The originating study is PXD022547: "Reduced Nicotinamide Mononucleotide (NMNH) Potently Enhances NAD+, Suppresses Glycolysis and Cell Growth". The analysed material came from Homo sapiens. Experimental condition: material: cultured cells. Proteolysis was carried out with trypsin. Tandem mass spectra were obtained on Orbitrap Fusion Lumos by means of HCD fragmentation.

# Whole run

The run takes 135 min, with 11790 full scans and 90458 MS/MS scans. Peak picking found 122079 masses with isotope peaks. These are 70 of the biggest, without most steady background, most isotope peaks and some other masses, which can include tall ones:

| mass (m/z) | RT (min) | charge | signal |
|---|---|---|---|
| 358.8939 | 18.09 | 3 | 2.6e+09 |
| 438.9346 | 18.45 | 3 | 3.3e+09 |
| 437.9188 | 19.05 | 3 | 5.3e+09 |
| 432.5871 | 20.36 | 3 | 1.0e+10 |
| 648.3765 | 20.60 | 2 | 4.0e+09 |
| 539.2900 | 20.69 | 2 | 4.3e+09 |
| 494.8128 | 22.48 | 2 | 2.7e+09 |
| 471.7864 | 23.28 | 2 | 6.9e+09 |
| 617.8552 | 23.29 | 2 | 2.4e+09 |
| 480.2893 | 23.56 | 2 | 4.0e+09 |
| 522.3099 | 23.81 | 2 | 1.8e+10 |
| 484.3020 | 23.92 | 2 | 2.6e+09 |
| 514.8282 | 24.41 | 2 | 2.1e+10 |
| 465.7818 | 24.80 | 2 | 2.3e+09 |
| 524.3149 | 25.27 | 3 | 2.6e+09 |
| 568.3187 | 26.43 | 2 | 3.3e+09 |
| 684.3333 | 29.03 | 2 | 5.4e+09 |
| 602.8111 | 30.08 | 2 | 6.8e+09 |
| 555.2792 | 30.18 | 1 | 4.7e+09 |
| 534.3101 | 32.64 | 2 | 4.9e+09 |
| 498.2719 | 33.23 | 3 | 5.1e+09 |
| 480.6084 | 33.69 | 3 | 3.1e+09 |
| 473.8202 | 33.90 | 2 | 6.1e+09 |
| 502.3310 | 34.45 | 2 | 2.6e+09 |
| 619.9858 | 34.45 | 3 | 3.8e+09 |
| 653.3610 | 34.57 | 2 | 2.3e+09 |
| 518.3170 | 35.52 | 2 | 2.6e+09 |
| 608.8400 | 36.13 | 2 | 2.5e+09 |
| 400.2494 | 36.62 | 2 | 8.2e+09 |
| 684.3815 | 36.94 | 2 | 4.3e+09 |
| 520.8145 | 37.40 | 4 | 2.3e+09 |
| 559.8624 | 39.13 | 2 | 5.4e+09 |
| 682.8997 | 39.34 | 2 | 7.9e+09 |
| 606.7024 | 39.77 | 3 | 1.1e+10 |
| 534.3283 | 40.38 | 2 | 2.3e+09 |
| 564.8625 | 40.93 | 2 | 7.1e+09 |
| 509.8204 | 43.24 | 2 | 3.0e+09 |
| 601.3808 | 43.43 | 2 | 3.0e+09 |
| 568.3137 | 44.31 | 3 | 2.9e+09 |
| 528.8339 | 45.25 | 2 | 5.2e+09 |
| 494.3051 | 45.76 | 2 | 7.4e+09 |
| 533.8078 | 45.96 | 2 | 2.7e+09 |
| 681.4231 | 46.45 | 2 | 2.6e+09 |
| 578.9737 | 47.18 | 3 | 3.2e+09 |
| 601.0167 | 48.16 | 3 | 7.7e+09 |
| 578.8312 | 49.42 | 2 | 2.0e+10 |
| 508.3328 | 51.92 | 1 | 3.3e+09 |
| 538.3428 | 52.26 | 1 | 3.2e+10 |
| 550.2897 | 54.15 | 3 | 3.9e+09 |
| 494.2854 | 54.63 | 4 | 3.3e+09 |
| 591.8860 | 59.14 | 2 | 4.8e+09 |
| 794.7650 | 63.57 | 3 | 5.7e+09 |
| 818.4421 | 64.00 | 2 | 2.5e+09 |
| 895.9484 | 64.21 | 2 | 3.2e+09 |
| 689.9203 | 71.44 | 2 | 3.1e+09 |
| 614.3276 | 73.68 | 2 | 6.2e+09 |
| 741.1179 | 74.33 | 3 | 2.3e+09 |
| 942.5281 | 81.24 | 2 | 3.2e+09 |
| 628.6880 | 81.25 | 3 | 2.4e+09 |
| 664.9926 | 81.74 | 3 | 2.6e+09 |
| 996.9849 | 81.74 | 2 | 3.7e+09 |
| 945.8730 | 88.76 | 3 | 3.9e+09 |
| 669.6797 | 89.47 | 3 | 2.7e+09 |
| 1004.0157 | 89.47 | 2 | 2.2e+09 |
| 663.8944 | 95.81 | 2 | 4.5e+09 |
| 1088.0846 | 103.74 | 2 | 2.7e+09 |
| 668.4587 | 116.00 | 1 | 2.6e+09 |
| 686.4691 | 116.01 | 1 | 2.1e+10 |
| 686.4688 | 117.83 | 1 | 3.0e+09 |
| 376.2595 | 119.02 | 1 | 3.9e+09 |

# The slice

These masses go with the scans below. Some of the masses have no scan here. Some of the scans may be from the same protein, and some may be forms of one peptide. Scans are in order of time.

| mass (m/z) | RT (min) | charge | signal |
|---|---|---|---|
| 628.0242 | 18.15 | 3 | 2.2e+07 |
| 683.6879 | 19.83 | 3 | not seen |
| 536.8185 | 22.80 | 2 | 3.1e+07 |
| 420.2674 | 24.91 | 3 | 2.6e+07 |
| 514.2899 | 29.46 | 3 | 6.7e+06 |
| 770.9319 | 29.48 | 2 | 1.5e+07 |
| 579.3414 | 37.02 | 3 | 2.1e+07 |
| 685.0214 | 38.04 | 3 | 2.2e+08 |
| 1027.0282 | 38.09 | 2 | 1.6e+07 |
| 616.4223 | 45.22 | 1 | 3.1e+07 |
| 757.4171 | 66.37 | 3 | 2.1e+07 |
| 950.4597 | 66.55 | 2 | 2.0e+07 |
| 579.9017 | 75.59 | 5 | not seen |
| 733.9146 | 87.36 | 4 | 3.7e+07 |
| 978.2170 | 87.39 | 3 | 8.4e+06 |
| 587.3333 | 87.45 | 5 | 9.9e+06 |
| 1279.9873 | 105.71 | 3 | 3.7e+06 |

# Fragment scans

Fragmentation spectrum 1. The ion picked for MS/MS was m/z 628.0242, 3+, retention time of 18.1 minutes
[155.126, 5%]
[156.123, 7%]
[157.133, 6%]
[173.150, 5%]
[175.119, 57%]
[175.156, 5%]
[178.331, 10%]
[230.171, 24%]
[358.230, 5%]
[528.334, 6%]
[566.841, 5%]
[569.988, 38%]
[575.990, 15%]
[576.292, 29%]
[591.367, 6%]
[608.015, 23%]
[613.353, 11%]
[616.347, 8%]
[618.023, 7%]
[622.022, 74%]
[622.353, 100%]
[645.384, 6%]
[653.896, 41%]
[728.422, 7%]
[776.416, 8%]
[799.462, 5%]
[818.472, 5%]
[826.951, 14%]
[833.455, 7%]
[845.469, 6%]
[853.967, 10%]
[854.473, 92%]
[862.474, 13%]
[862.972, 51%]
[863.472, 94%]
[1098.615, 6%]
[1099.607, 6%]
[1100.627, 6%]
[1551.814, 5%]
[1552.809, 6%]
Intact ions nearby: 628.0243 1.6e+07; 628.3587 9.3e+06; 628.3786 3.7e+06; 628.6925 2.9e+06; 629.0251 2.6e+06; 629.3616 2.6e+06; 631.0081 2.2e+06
Peak assignments:
- 175.119: y1 +R
- 653.896: y7^2+
- 576.292: b4
- 854.473: b10^2+
- 645.384: y7-17^2+
- 845.469: b10-18^2+
- 622.022: prec-18^3+
- 622.353: prec-17^3+
- 230.171: intact tag
Top hit: (+229.16)-SSGDK(+229.16)K(+229.16)NTSDR
Estimated confidence: 0.60
Protein: SAFB-like transcription modulator (SLTM, Q9NWH9), if the peptide is right

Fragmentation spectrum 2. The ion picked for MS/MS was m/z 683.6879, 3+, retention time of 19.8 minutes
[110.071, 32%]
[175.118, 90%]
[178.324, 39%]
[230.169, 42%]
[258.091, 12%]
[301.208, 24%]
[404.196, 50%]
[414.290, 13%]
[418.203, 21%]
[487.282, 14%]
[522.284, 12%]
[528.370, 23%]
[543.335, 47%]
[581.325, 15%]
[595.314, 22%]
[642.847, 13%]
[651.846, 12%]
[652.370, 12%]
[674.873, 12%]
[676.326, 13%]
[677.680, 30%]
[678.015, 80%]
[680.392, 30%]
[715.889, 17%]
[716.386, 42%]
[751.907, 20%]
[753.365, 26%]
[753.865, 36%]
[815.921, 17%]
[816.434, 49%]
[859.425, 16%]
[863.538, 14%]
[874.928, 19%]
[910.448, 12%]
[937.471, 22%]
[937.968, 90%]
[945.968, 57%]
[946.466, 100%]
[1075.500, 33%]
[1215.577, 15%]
Peak assignments:
- 175.118: y1 +R
- 418.203: y3 +QD
- 859.425: y7
- 1075.500: y9 +SE
- 753.365: y12^2+ +HHR
- 301.208: b1 +(+229.16)-A
- 414.290: b2 +L
- 543.335: b3 +E
- 680.392: b4 +H
- 487.282: b6^2+ +HR
- 595.314: b8^2+ +SE
- 715.889: b10^2+ +IQ
- 815.921: b12^2+ +AE
- 937.471: b14^2+ +QD
- 676.326: y11-17^2+
- 522.284: b7-17^2+
- 642.847: b9-18^2+
- 677.680: prec-17^3+
- 110.071: H immonium
- 230.169: intact tag
- 678.015: prec-17^3+ 13C
- 716.386: b10^2+ 13C
- 753.865: y12^2+ 13C
- 937.968: b14^2+ 13C
Top hit: (+229.16)-ALEHHRSEIQAEQDR at M+1
Estimated confidence: 0.99
Protein: MICOS complex subunit MIC60 (IMMT, Q16891)

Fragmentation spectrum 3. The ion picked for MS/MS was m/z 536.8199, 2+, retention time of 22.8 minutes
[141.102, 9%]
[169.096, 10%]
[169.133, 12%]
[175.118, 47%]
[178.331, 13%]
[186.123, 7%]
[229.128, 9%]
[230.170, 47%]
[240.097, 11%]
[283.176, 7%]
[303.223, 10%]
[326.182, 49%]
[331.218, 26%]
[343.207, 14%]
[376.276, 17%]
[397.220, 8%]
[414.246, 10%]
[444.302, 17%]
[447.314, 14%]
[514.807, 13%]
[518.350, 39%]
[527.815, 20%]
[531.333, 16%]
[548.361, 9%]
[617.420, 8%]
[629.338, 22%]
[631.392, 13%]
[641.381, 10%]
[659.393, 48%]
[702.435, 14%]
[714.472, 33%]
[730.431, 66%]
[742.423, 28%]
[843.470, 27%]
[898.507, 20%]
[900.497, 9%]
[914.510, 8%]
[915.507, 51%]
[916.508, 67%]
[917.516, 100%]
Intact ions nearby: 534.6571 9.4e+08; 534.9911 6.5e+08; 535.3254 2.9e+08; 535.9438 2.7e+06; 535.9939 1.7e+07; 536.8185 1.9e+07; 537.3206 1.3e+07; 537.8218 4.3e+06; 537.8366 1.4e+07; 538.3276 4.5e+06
Peak assignments:
- 175.118: y1 +R
- 343.207: y3 +PA
- 414.246: y4 +A
- 629.338: y6 +SQ
- 742.423: y7 +I
- 331.218: b1 +(+229.16)-T
- 444.302: b2 +I
- 531.333: b3 +S
- 659.393: b4 +Q
- 730.431: b5 +A
- 229.128: y2-17
- 326.182: y3-17
- 397.220: y4-17
- 641.381: b4-18
- 303.223: a1
- 702.435: a5
- 527.815: prec-18^2+
- 141.102: int. AP-28
- 169.096: int. AP
- 230.170: intact tag
Top hit: (+229.16)-TISQAPAR
Estimated confidence: 0.99
Protein: Zinc phosphodiesterase ELAC protein 2 (ELAC2, Q9BQ52)

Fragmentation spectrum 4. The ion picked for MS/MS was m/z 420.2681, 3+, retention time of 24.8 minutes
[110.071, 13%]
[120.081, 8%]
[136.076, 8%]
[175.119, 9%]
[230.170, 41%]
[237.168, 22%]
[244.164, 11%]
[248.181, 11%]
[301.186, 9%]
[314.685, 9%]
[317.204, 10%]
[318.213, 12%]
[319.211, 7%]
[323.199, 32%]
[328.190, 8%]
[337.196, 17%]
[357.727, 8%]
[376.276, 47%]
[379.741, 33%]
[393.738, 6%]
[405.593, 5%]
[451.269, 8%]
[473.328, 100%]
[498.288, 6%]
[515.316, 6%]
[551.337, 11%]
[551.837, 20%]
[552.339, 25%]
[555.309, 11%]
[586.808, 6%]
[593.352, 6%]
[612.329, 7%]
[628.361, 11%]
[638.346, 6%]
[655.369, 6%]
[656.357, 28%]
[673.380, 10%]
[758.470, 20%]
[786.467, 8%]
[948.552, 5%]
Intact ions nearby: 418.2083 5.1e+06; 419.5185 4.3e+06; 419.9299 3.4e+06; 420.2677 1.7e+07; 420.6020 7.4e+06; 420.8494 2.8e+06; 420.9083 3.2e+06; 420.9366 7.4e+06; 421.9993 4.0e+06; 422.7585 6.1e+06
Peak assignments:
- 376.276: y1 +K(+229.16)
- 473.328: y2 +P
- 237.168: y2^2+
- 515.316: b2 +(+229.16)-RE
- 673.380: b4 +GT
- 337.196: b4^2+
- 786.467: b5 +I
- 393.738: b5^2+
- 498.288: b2-17
- 555.309: b3-17
- 655.369: b4-18
- 656.357: b4-17
- 328.190: b4-18^2+
- 758.470: a5
- 230.170: intact tag
Top hit: (+229.16)-REGTIPK(+229.16)
Estimated confidence: 0.98
Protein: Cation-independent mannose-6-phosphate receptor (IGF2R, P11717)

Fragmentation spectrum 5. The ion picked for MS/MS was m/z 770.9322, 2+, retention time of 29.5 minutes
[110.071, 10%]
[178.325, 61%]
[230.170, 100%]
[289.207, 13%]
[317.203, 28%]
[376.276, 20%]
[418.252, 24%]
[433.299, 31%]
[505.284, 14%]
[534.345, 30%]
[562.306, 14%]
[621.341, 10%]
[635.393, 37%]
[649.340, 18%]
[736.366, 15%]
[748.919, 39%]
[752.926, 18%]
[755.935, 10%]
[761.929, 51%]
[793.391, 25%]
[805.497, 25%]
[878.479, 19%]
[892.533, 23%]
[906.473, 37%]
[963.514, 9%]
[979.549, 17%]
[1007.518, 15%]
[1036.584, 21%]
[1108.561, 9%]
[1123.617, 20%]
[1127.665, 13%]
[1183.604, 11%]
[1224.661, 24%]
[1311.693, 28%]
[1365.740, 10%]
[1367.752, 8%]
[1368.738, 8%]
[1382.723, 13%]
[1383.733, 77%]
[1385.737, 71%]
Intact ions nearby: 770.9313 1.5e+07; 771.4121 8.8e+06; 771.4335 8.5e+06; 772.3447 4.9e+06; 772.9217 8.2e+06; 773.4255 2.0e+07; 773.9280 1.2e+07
Peak assignments:
- 376.276: y1 +K(+229.16)
- 433.299: y2 +G
- 534.345: y3 +T
- 635.393: y4 +T
- 805.497: y6 +GL
- 892.533: y7 +S
- 979.549: y8 +S
- 1036.584: y9 +G
- 1123.617: y10 +S
- 1224.661: y11 +T
- 317.203: b1 +(+229.16)-S
- 418.252: b2 +T
- 505.284: b3 +S
- 562.306: b4 +G
- 649.340: b5 +S
- 736.366: b6 +S
- 793.391: b7 +G
- 906.473: b8 +L
- 1007.518: b9 +T
- 1108.561: b10 +T
- 289.207: a1
- 621.341: a5
- 878.479: a8
- 761.929: prec-18^2+
- 230.170: intact tag
Top hit: (+229.16)-STSGSSGLTTGK(+229.16)
Estimated confidence: 0.99
Protein: MICOS complex subunit MIC60 (IMMT, Q16891)

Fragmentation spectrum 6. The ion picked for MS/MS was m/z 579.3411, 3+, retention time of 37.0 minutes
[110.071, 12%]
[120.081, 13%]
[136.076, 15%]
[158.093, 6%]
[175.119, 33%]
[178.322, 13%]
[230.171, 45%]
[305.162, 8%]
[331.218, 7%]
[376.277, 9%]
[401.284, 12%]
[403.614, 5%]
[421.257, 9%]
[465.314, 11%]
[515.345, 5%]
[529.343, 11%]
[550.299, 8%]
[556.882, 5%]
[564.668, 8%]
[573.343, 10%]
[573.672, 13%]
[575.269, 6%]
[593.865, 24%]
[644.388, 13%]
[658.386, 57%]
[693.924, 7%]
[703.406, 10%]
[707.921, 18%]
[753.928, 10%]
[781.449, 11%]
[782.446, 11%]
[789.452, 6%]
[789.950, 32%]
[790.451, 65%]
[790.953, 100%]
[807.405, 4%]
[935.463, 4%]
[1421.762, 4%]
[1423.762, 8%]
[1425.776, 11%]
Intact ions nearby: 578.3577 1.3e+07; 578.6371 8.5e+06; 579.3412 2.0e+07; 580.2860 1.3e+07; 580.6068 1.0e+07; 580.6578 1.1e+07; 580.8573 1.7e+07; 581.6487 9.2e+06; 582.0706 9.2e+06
Peak assignments:
- 175.119: y1 +R
- 421.257: y3 +VF
- 550.299: y4 +E
- 807.405: y6 +QE
- 935.463: y7 +Q
- 703.406: y9^2+ +LK(+229.16)
- 331.218: b1 +(+229.16)-T
- 401.284: b3^2+ +LK(+229.16)
- 465.314: b4^2+ +Q
- 529.343: b5^2+ +Q
- 593.865: b6^2+ +E
- 658.386: b7^2+ +E
- 707.921: b8^2+ +V
- 781.449: b9^2+ +F
- 158.093: y1-17
- 305.162: y2-17
- 573.343: prec-18^3+
- 573.672: prec-17^3+
- 120.081: F immonium
- 230.171: intact tag
Top hit: (+229.16)-TLK(+229.16)QQEEVFR
Estimated confidence: 0.99
Protein: Arginine/serine-rich coiled-coil protein 2 (RSRC2, Q7L4I2)

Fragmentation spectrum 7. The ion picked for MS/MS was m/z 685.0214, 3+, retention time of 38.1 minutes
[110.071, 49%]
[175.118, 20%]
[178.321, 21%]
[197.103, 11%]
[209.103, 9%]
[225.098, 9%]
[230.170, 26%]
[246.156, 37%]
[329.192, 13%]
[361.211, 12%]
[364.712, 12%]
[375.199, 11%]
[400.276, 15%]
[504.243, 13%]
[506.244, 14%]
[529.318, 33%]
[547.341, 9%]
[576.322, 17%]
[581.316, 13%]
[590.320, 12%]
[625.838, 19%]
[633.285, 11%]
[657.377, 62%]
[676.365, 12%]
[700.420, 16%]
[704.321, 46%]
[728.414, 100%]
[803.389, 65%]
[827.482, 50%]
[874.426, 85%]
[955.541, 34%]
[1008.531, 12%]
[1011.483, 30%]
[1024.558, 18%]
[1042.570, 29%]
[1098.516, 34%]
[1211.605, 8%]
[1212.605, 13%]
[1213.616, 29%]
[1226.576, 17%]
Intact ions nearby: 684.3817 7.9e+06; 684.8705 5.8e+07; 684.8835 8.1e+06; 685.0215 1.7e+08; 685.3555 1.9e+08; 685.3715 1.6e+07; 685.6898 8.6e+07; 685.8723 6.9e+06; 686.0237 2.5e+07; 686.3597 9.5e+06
Peak assignments:
- 175.118: y1 +R
- 246.156: y2 +A
- 375.199: y3 +E
- 504.243: y4 +E
- 633.285: y5 +E
- 704.321: y6 +A
- 803.389: y7 +V
- 874.426: y8 +A
- 1011.483: y9 +H
- 506.244: y9^2+
- 1098.516: y10 +S
- 1226.576: y11 +Q
- 400.276: b2 +(+229.16)-GI
- 529.318: b3 +E
- 657.377: b4 +Q
- 728.414: b5 +A
- 827.482: b6 +V
- 955.541: b7 +Q
- 1042.570: b8 +S
- 590.320: b9^2+ +H
- 625.838: b10^2+ +A
- 1024.558: b8-18
- 581.316: b9-18^2+
- 700.420: a5
- 197.103: int. SH-28
- 209.103: int. HA
- 225.098: int. SH
- 110.071: H immonium
- 230.170: intact tag
Top hit: (+229.16)-GIEQAVQSHAVAEEEAR
Estimated confidence: 0.99
Protein: MICOS complex subunit MIC60 (IMMT, Q16891)

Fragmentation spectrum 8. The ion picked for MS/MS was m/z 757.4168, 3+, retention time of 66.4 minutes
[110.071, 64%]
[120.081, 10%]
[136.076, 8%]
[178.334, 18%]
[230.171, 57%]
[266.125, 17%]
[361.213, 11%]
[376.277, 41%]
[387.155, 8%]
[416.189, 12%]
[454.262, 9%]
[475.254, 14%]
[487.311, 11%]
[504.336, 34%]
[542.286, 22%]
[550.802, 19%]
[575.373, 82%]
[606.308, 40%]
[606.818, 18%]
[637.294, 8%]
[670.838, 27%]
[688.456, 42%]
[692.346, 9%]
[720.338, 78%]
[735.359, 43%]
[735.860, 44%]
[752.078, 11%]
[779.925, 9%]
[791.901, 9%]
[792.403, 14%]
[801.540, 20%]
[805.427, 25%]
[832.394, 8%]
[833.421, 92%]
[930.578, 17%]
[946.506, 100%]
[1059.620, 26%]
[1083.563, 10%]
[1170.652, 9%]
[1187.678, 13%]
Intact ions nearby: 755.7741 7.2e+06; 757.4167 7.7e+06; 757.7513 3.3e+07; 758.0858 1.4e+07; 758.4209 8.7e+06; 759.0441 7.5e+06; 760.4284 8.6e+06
Peak assignments:
- 376.277: y1 +K(+229.16)
- 504.336: y2 +Q
- 575.373: y3 +A
- 688.456: y4 +I
- 801.540: y5 +L
- 930.578: y6 +E
- 1059.620: y7 +E
- 1187.678: y8 +Q
- 361.213: b1 +(+229.16)-M
- 475.254: b2 +N
- 720.338: b4 +MN
- 833.421: b5 +I
- 946.506: b6 +L
- 1083.563: b7 +H
- 542.286: b7^2+
- 670.838: b9^2+ +QE
- 735.359: b10^2+ +E
- 791.901: b11^2+ +L
- 487.311: y2-17
- 1170.652: y8-17
- 692.346: a4
- 805.427: a5
- 266.125: int. HQ
- 110.071: H immonium
- 230.171: intact tag
- 735.860: b10^2+ 13C
- 792.403: b11^2+ 13C
Top hit: (+229.16)-MNMNILHQEELIAQK(+229.16)
Estimated confidence: 0.99
Protein: SURP and G-patch domain-containing protein 1 (SUGP1, Q8IWZ8)

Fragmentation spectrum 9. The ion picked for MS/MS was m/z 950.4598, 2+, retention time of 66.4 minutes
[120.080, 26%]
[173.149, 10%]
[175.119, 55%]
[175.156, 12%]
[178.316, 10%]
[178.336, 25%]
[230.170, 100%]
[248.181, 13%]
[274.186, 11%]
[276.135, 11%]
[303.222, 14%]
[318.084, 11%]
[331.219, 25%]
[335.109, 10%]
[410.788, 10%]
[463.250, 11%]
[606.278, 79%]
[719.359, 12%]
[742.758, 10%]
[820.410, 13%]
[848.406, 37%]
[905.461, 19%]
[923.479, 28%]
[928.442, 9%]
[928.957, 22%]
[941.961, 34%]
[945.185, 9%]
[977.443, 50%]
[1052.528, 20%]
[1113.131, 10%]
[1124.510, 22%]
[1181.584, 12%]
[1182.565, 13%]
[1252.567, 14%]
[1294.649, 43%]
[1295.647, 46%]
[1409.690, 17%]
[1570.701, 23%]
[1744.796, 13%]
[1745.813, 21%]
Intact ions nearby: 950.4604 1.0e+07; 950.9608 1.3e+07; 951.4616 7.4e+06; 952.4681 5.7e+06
Peak assignments:
- 175.119: y1 +R
- 274.186: y2 +V
- 923.479: y7
- 1052.528: y8 +E
- 1181.584: y9 +E
- 1294.649: y10 +L
- 1409.690: y11 +D
- 331.219: b1 +(+229.16)-T
- 606.278: b3 +C(+57.02)D
- 719.359: b4 +L
- 848.406: b5 +E
- 977.443: b6 +E
- 1124.510: b7 +F
- 1252.567: b8 +Q
- 905.461: y7-18
- 303.222: a1
- 463.250: a2
- 820.410: a5
- 941.961: prec-17^2+
- 276.135: int. FQ
- 120.080: F immonium
- 230.170: intact tag
- 1295.647: y10 13C
Top hit: (+229.16)-TC(+57.02)DLEEFQTC(+57.02)LVR
Estimated confidence: 0.99
Protein: Zinc phosphodiesterase ELAC protein 2 (ELAC2, Q9BQ52)

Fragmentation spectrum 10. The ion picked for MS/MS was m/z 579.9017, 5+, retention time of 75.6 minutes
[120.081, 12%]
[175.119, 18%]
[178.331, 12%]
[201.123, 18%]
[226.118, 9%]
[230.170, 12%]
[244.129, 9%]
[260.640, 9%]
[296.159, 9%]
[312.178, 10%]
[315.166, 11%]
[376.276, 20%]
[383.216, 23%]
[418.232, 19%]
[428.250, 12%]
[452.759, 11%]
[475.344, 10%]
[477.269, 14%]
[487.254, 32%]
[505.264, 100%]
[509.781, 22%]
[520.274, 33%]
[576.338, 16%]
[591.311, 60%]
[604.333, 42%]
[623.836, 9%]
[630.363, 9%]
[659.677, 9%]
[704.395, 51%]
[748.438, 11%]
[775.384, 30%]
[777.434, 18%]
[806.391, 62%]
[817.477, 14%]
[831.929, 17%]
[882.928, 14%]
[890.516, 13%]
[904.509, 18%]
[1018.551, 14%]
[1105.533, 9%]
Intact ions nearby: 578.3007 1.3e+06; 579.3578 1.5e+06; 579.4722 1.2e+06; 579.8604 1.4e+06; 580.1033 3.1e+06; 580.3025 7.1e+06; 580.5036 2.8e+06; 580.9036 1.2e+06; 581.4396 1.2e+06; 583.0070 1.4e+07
Peak assignments:
- 175.119: y1 +R
- 312.178: y2 +H
- 383.216: y3 +A
- 520.274: y4 +H
- 260.640: y4^2+
- 591.311: y5 +A
- 296.159: y5^2+
- 704.395: y6 +I
- 817.477: y7 +L
- 904.509: y8 +S
- 452.759: y8^2+
- 1018.551: y9 +N
- 509.781: y9^2+
- 623.836: y11^2+ +DL
- 775.384: y14^2+ +STD
- 831.929: y15^2+ +L
- 882.928: b15^2+
- 201.123: int. LS
- 315.166: int. LNS
- 428.250: int. LNSL
- 230.170: intact tag
Top hit: GMSVSDLADK(+229.16)LSTDDLNSLIAHAHR
Estimated confidence: 0.99
Protein: MICOS complex subunit MIC60 (IMMT, Q16891)

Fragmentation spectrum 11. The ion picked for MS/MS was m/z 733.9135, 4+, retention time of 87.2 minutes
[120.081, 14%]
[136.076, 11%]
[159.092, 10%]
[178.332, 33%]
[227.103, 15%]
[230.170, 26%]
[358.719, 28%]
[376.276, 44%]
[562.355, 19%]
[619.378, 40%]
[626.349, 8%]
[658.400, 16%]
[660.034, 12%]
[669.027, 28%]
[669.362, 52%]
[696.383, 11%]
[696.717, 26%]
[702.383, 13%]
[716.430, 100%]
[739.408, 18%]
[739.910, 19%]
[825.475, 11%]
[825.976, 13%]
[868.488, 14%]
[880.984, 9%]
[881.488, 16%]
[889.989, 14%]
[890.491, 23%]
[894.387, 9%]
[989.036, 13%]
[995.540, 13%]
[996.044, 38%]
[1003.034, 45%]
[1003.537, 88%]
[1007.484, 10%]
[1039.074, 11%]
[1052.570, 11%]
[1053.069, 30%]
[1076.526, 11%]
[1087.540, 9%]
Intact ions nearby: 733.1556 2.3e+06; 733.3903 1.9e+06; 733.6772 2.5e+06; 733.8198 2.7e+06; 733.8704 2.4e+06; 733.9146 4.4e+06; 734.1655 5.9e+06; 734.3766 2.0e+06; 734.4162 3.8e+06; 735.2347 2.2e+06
Peak assignments:
- 376.276: y1 +K(+229.16)
- 562.355: y2 +W
- 619.378: y3 +G
- 716.430: y4 +P
- 358.719: y4^2+
- 739.408: b8^2+
- 889.989: b11^2+ +SIT
- 1003.034: b13^2+ +PE
- 669.027: b13^3+
- 1052.570: b14^2+ +V
- 880.984: b11-18^2+
- 227.103: int. PE
- 120.081: F immonium
- 159.092: W immonium
- 230.170: intact tag
- 669.362: b13^3+ 13C
- 739.910: b8^2+ 13C
- 881.488: b11-18^2+ 13C
- 890.491: b11^2+ 13C
- 1003.537: b13^2+ 13C
Top hit: (+229.16)-DDFK(+229.16)RELDSITPEVLPGWK(+229.16)
Estimated confidence: 0.90
Protein: MICOS complex subunit MIC60 (IMMT, Q16891)

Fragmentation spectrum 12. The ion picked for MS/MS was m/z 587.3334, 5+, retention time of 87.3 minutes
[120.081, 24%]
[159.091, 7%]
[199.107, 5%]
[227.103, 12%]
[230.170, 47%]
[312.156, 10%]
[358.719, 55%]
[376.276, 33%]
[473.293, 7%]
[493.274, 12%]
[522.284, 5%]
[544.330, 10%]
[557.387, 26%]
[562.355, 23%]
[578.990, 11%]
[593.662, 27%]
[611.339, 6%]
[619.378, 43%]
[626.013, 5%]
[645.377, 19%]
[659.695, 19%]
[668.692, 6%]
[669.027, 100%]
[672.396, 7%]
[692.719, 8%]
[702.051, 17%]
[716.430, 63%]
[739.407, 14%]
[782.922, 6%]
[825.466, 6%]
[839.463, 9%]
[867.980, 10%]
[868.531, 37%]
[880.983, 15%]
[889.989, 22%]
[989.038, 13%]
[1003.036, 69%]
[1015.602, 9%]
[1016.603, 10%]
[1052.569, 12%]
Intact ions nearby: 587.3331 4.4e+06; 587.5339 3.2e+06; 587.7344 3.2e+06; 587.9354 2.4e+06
Same neutral mass as scan 11, at another charge and at about the same time. Shared peaks include scan 11's b13^2+, b13^3+, b14^2+, y1, y2, y3, y4 and y4^2+.
Peak assignments:
- 376.276: y1 +K(+229.16)
- 562.355: y2 +W
- 619.378: y3 +G
- 716.430: y4 +P
- 358.719: y4^2+
- 739.407: b8^2+
- 493.274: b8^3+
- 782.922: b9^2+ +S
- 522.284: b9^3+
- 839.463: b10^2+ +I
- 889.989: b11^2+ +T
- 593.662: b11^3+
- 626.013: b12^3+ +P
- 1003.036: b13^2+ +E
- 669.027: b13^3+
- 1052.569: b14^2+ +V
- 702.051: b14^3+
- 880.983: b11-18^2+
- 199.107: int. TP
- 227.103: int. PE
- 120.081: F immonium
- 159.091: W immonium
- 230.170: intact tag
Top hit: (+229.16)-DDFK(+229.16)RELDSITPEVLPGWK(+229.16)
Estimated confidence: 0.99
Protein: MICOS complex subunit MIC60 (IMMT, Q16891)

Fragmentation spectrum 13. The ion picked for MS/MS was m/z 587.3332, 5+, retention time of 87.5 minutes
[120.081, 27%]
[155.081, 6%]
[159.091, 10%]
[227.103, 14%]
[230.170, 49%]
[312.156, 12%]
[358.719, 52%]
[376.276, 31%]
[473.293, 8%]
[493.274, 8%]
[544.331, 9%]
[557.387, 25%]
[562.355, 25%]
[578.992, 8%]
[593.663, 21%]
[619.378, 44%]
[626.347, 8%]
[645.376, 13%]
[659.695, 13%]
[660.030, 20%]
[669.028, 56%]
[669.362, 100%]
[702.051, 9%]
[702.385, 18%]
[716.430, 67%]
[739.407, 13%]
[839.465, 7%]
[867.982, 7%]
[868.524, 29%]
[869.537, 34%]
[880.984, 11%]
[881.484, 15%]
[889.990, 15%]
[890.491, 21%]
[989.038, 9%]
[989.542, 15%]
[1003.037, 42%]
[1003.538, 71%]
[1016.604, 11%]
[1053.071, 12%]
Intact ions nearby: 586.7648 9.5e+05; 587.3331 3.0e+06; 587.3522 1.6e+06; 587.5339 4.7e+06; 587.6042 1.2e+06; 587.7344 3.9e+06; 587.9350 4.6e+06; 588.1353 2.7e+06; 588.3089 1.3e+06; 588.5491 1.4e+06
The same precursor as scan 12 and at about the same time. The peaks in common include scan 12's b13^2+, b13^3+, b14^3+, y1, y2, y3, y4 and y4^2+.
Peak assignments:
- 376.276: y1 +K(+229.16)
- 562.355: y2 +W
- 619.378: y3 +G
- 716.430: y4 +P
- 358.719: y4^2+
- 739.407: b8^2+
- 493.274: b8^3+
- 839.465: b10^2+ +SI
- 889.990: b11^2+ +T
- 593.663: b11^3+
- 1003.037: b13^2+ +PE
- 669.028: b13^3+
- 702.051: b14^3+ +V
- 880.984: b11-18^2+
- 881.484: b11-17^2+
- 155.081: int. PG
- 227.103: int. PE
- 120.081: F immonium
- 159.091: W immonium
- 230.170: intact tag
- 669.362: b13^3+ 13C
- 702.385: b14^3+ 13C
- 890.491: b11^2+ 13C
- 1003.538: b13^2+ 13C
Top hit: (+229.16)-DDFK(+229.16)RELDSITPEVLPGWK(+229.16)
Estimated confidence: 0.99
Protein: MICOS complex subunit MIC60 (IMMT, Q16891)

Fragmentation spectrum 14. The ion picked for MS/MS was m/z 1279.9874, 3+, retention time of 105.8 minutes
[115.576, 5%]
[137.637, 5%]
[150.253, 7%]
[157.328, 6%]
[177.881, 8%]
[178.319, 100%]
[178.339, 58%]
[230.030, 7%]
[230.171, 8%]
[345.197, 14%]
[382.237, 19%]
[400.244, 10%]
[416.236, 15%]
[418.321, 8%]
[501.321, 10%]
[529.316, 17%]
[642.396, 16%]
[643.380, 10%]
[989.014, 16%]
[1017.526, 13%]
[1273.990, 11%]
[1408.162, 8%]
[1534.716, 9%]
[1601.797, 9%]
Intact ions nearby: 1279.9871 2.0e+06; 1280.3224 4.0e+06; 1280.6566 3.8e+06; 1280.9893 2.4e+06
Peak assignments:
- 989.014: y16^2+
- 345.197: b1 +(+229.16)-D
- 416.236: b2 +A
- 529.316: b3 +I
- 642.396: b4 +I
- 1017.526: b7 +TC(+57.02)N
- 1534.716: y12-17
- 501.321: a3
- 1273.990: prec-17^3+
- 230.171: intact tag
Top hit: (+229.16)-DAIITC(+57.02)NPEEFIVEALQLPNFQQSVQEYRR at M+1
Estimated confidence: 0.60
Protein: Zinc phosphodiesterase ELAC protein 2 (ELAC2, Q9BQ52), if the peptide is right

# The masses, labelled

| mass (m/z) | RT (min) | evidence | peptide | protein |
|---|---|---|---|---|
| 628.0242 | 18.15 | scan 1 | (+229.16)-SSGDK(+229.16)K(+229.16)NTSDR (uncertain) | SLTM, if the peptide is right |
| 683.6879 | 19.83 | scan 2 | (+229.16)-ALEHHRSEIQAEQDR at M+1 | IMMT |
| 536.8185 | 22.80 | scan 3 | (+229.16)-TISQAPAR | ELAC2 |
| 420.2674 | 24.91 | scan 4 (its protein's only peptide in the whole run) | (+229.16)-REGTIPK(+229.16) | IGF2R (rests on one peptide) |
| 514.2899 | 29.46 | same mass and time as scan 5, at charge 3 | (+229.16)-STSGSSGLTTGK(+229.16) | IMMT |
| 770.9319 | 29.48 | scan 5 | (+229.16)-STSGSSGLTTGK(+229.16) | IMMT |
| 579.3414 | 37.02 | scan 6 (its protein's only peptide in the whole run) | (+229.16)-TLK(+229.16)QQEEVFR | RSRC2 (rests on one peptide) |
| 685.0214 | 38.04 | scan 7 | (+229.16)-GIEQAVQSHAVAEEEAR | IMMT |
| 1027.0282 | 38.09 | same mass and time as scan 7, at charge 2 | (+229.16)-GIEQAVQSHAVAEEEAR | IMMT |
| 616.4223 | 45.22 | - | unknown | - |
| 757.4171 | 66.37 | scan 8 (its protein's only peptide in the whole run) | (+229.16)-MNMNILHQEELIAQK(+229.16) | SUGP1 (rests on one peptide) |
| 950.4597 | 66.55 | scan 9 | (+229.16)-TC(+57.02)DLEEFQTC(+57.02)LVR | ELAC2 |
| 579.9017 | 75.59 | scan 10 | GMSVSDLADK(+229.16)LSTDDLNSLIAHAHR | IMMT |
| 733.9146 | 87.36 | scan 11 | (+229.16)-DDFK(+229.16)RELDSITPEVLPGWK(+229.16) | IMMT |
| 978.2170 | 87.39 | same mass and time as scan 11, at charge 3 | (+229.16)-DDFK(+229.16)RELDSITPEVLPGWK(+229.16) | IMMT |
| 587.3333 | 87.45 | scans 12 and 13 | (+229.16)-DDFK(+229.16)RELDSITPEVLPGWK(+229.16) | IMMT |
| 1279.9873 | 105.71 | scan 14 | (+229.16)-DAIITC(+57.02)NPEEFIVEALQLPNFQQSVQEYRR at M+1 (uncertain) | ELAC2, if the peptide is right |

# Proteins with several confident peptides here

- Scans 2, 5, 7, 10, 11, 12 and 13: 5 peptides of MICOS complex subunit MIC60 (IMMT, Q16891). These scans cover residues 34-45, 367-410, 452-466 and 548-564 of its 758 residues.
- Scans 3 and 9: 2 peptides of Zinc phosphodiesterase ELAC protein 2 (ELAC2, Q9BQ52). These scans cover residues 21-28 and 631-643 of its 826 residues. Scan 14 may belong here too.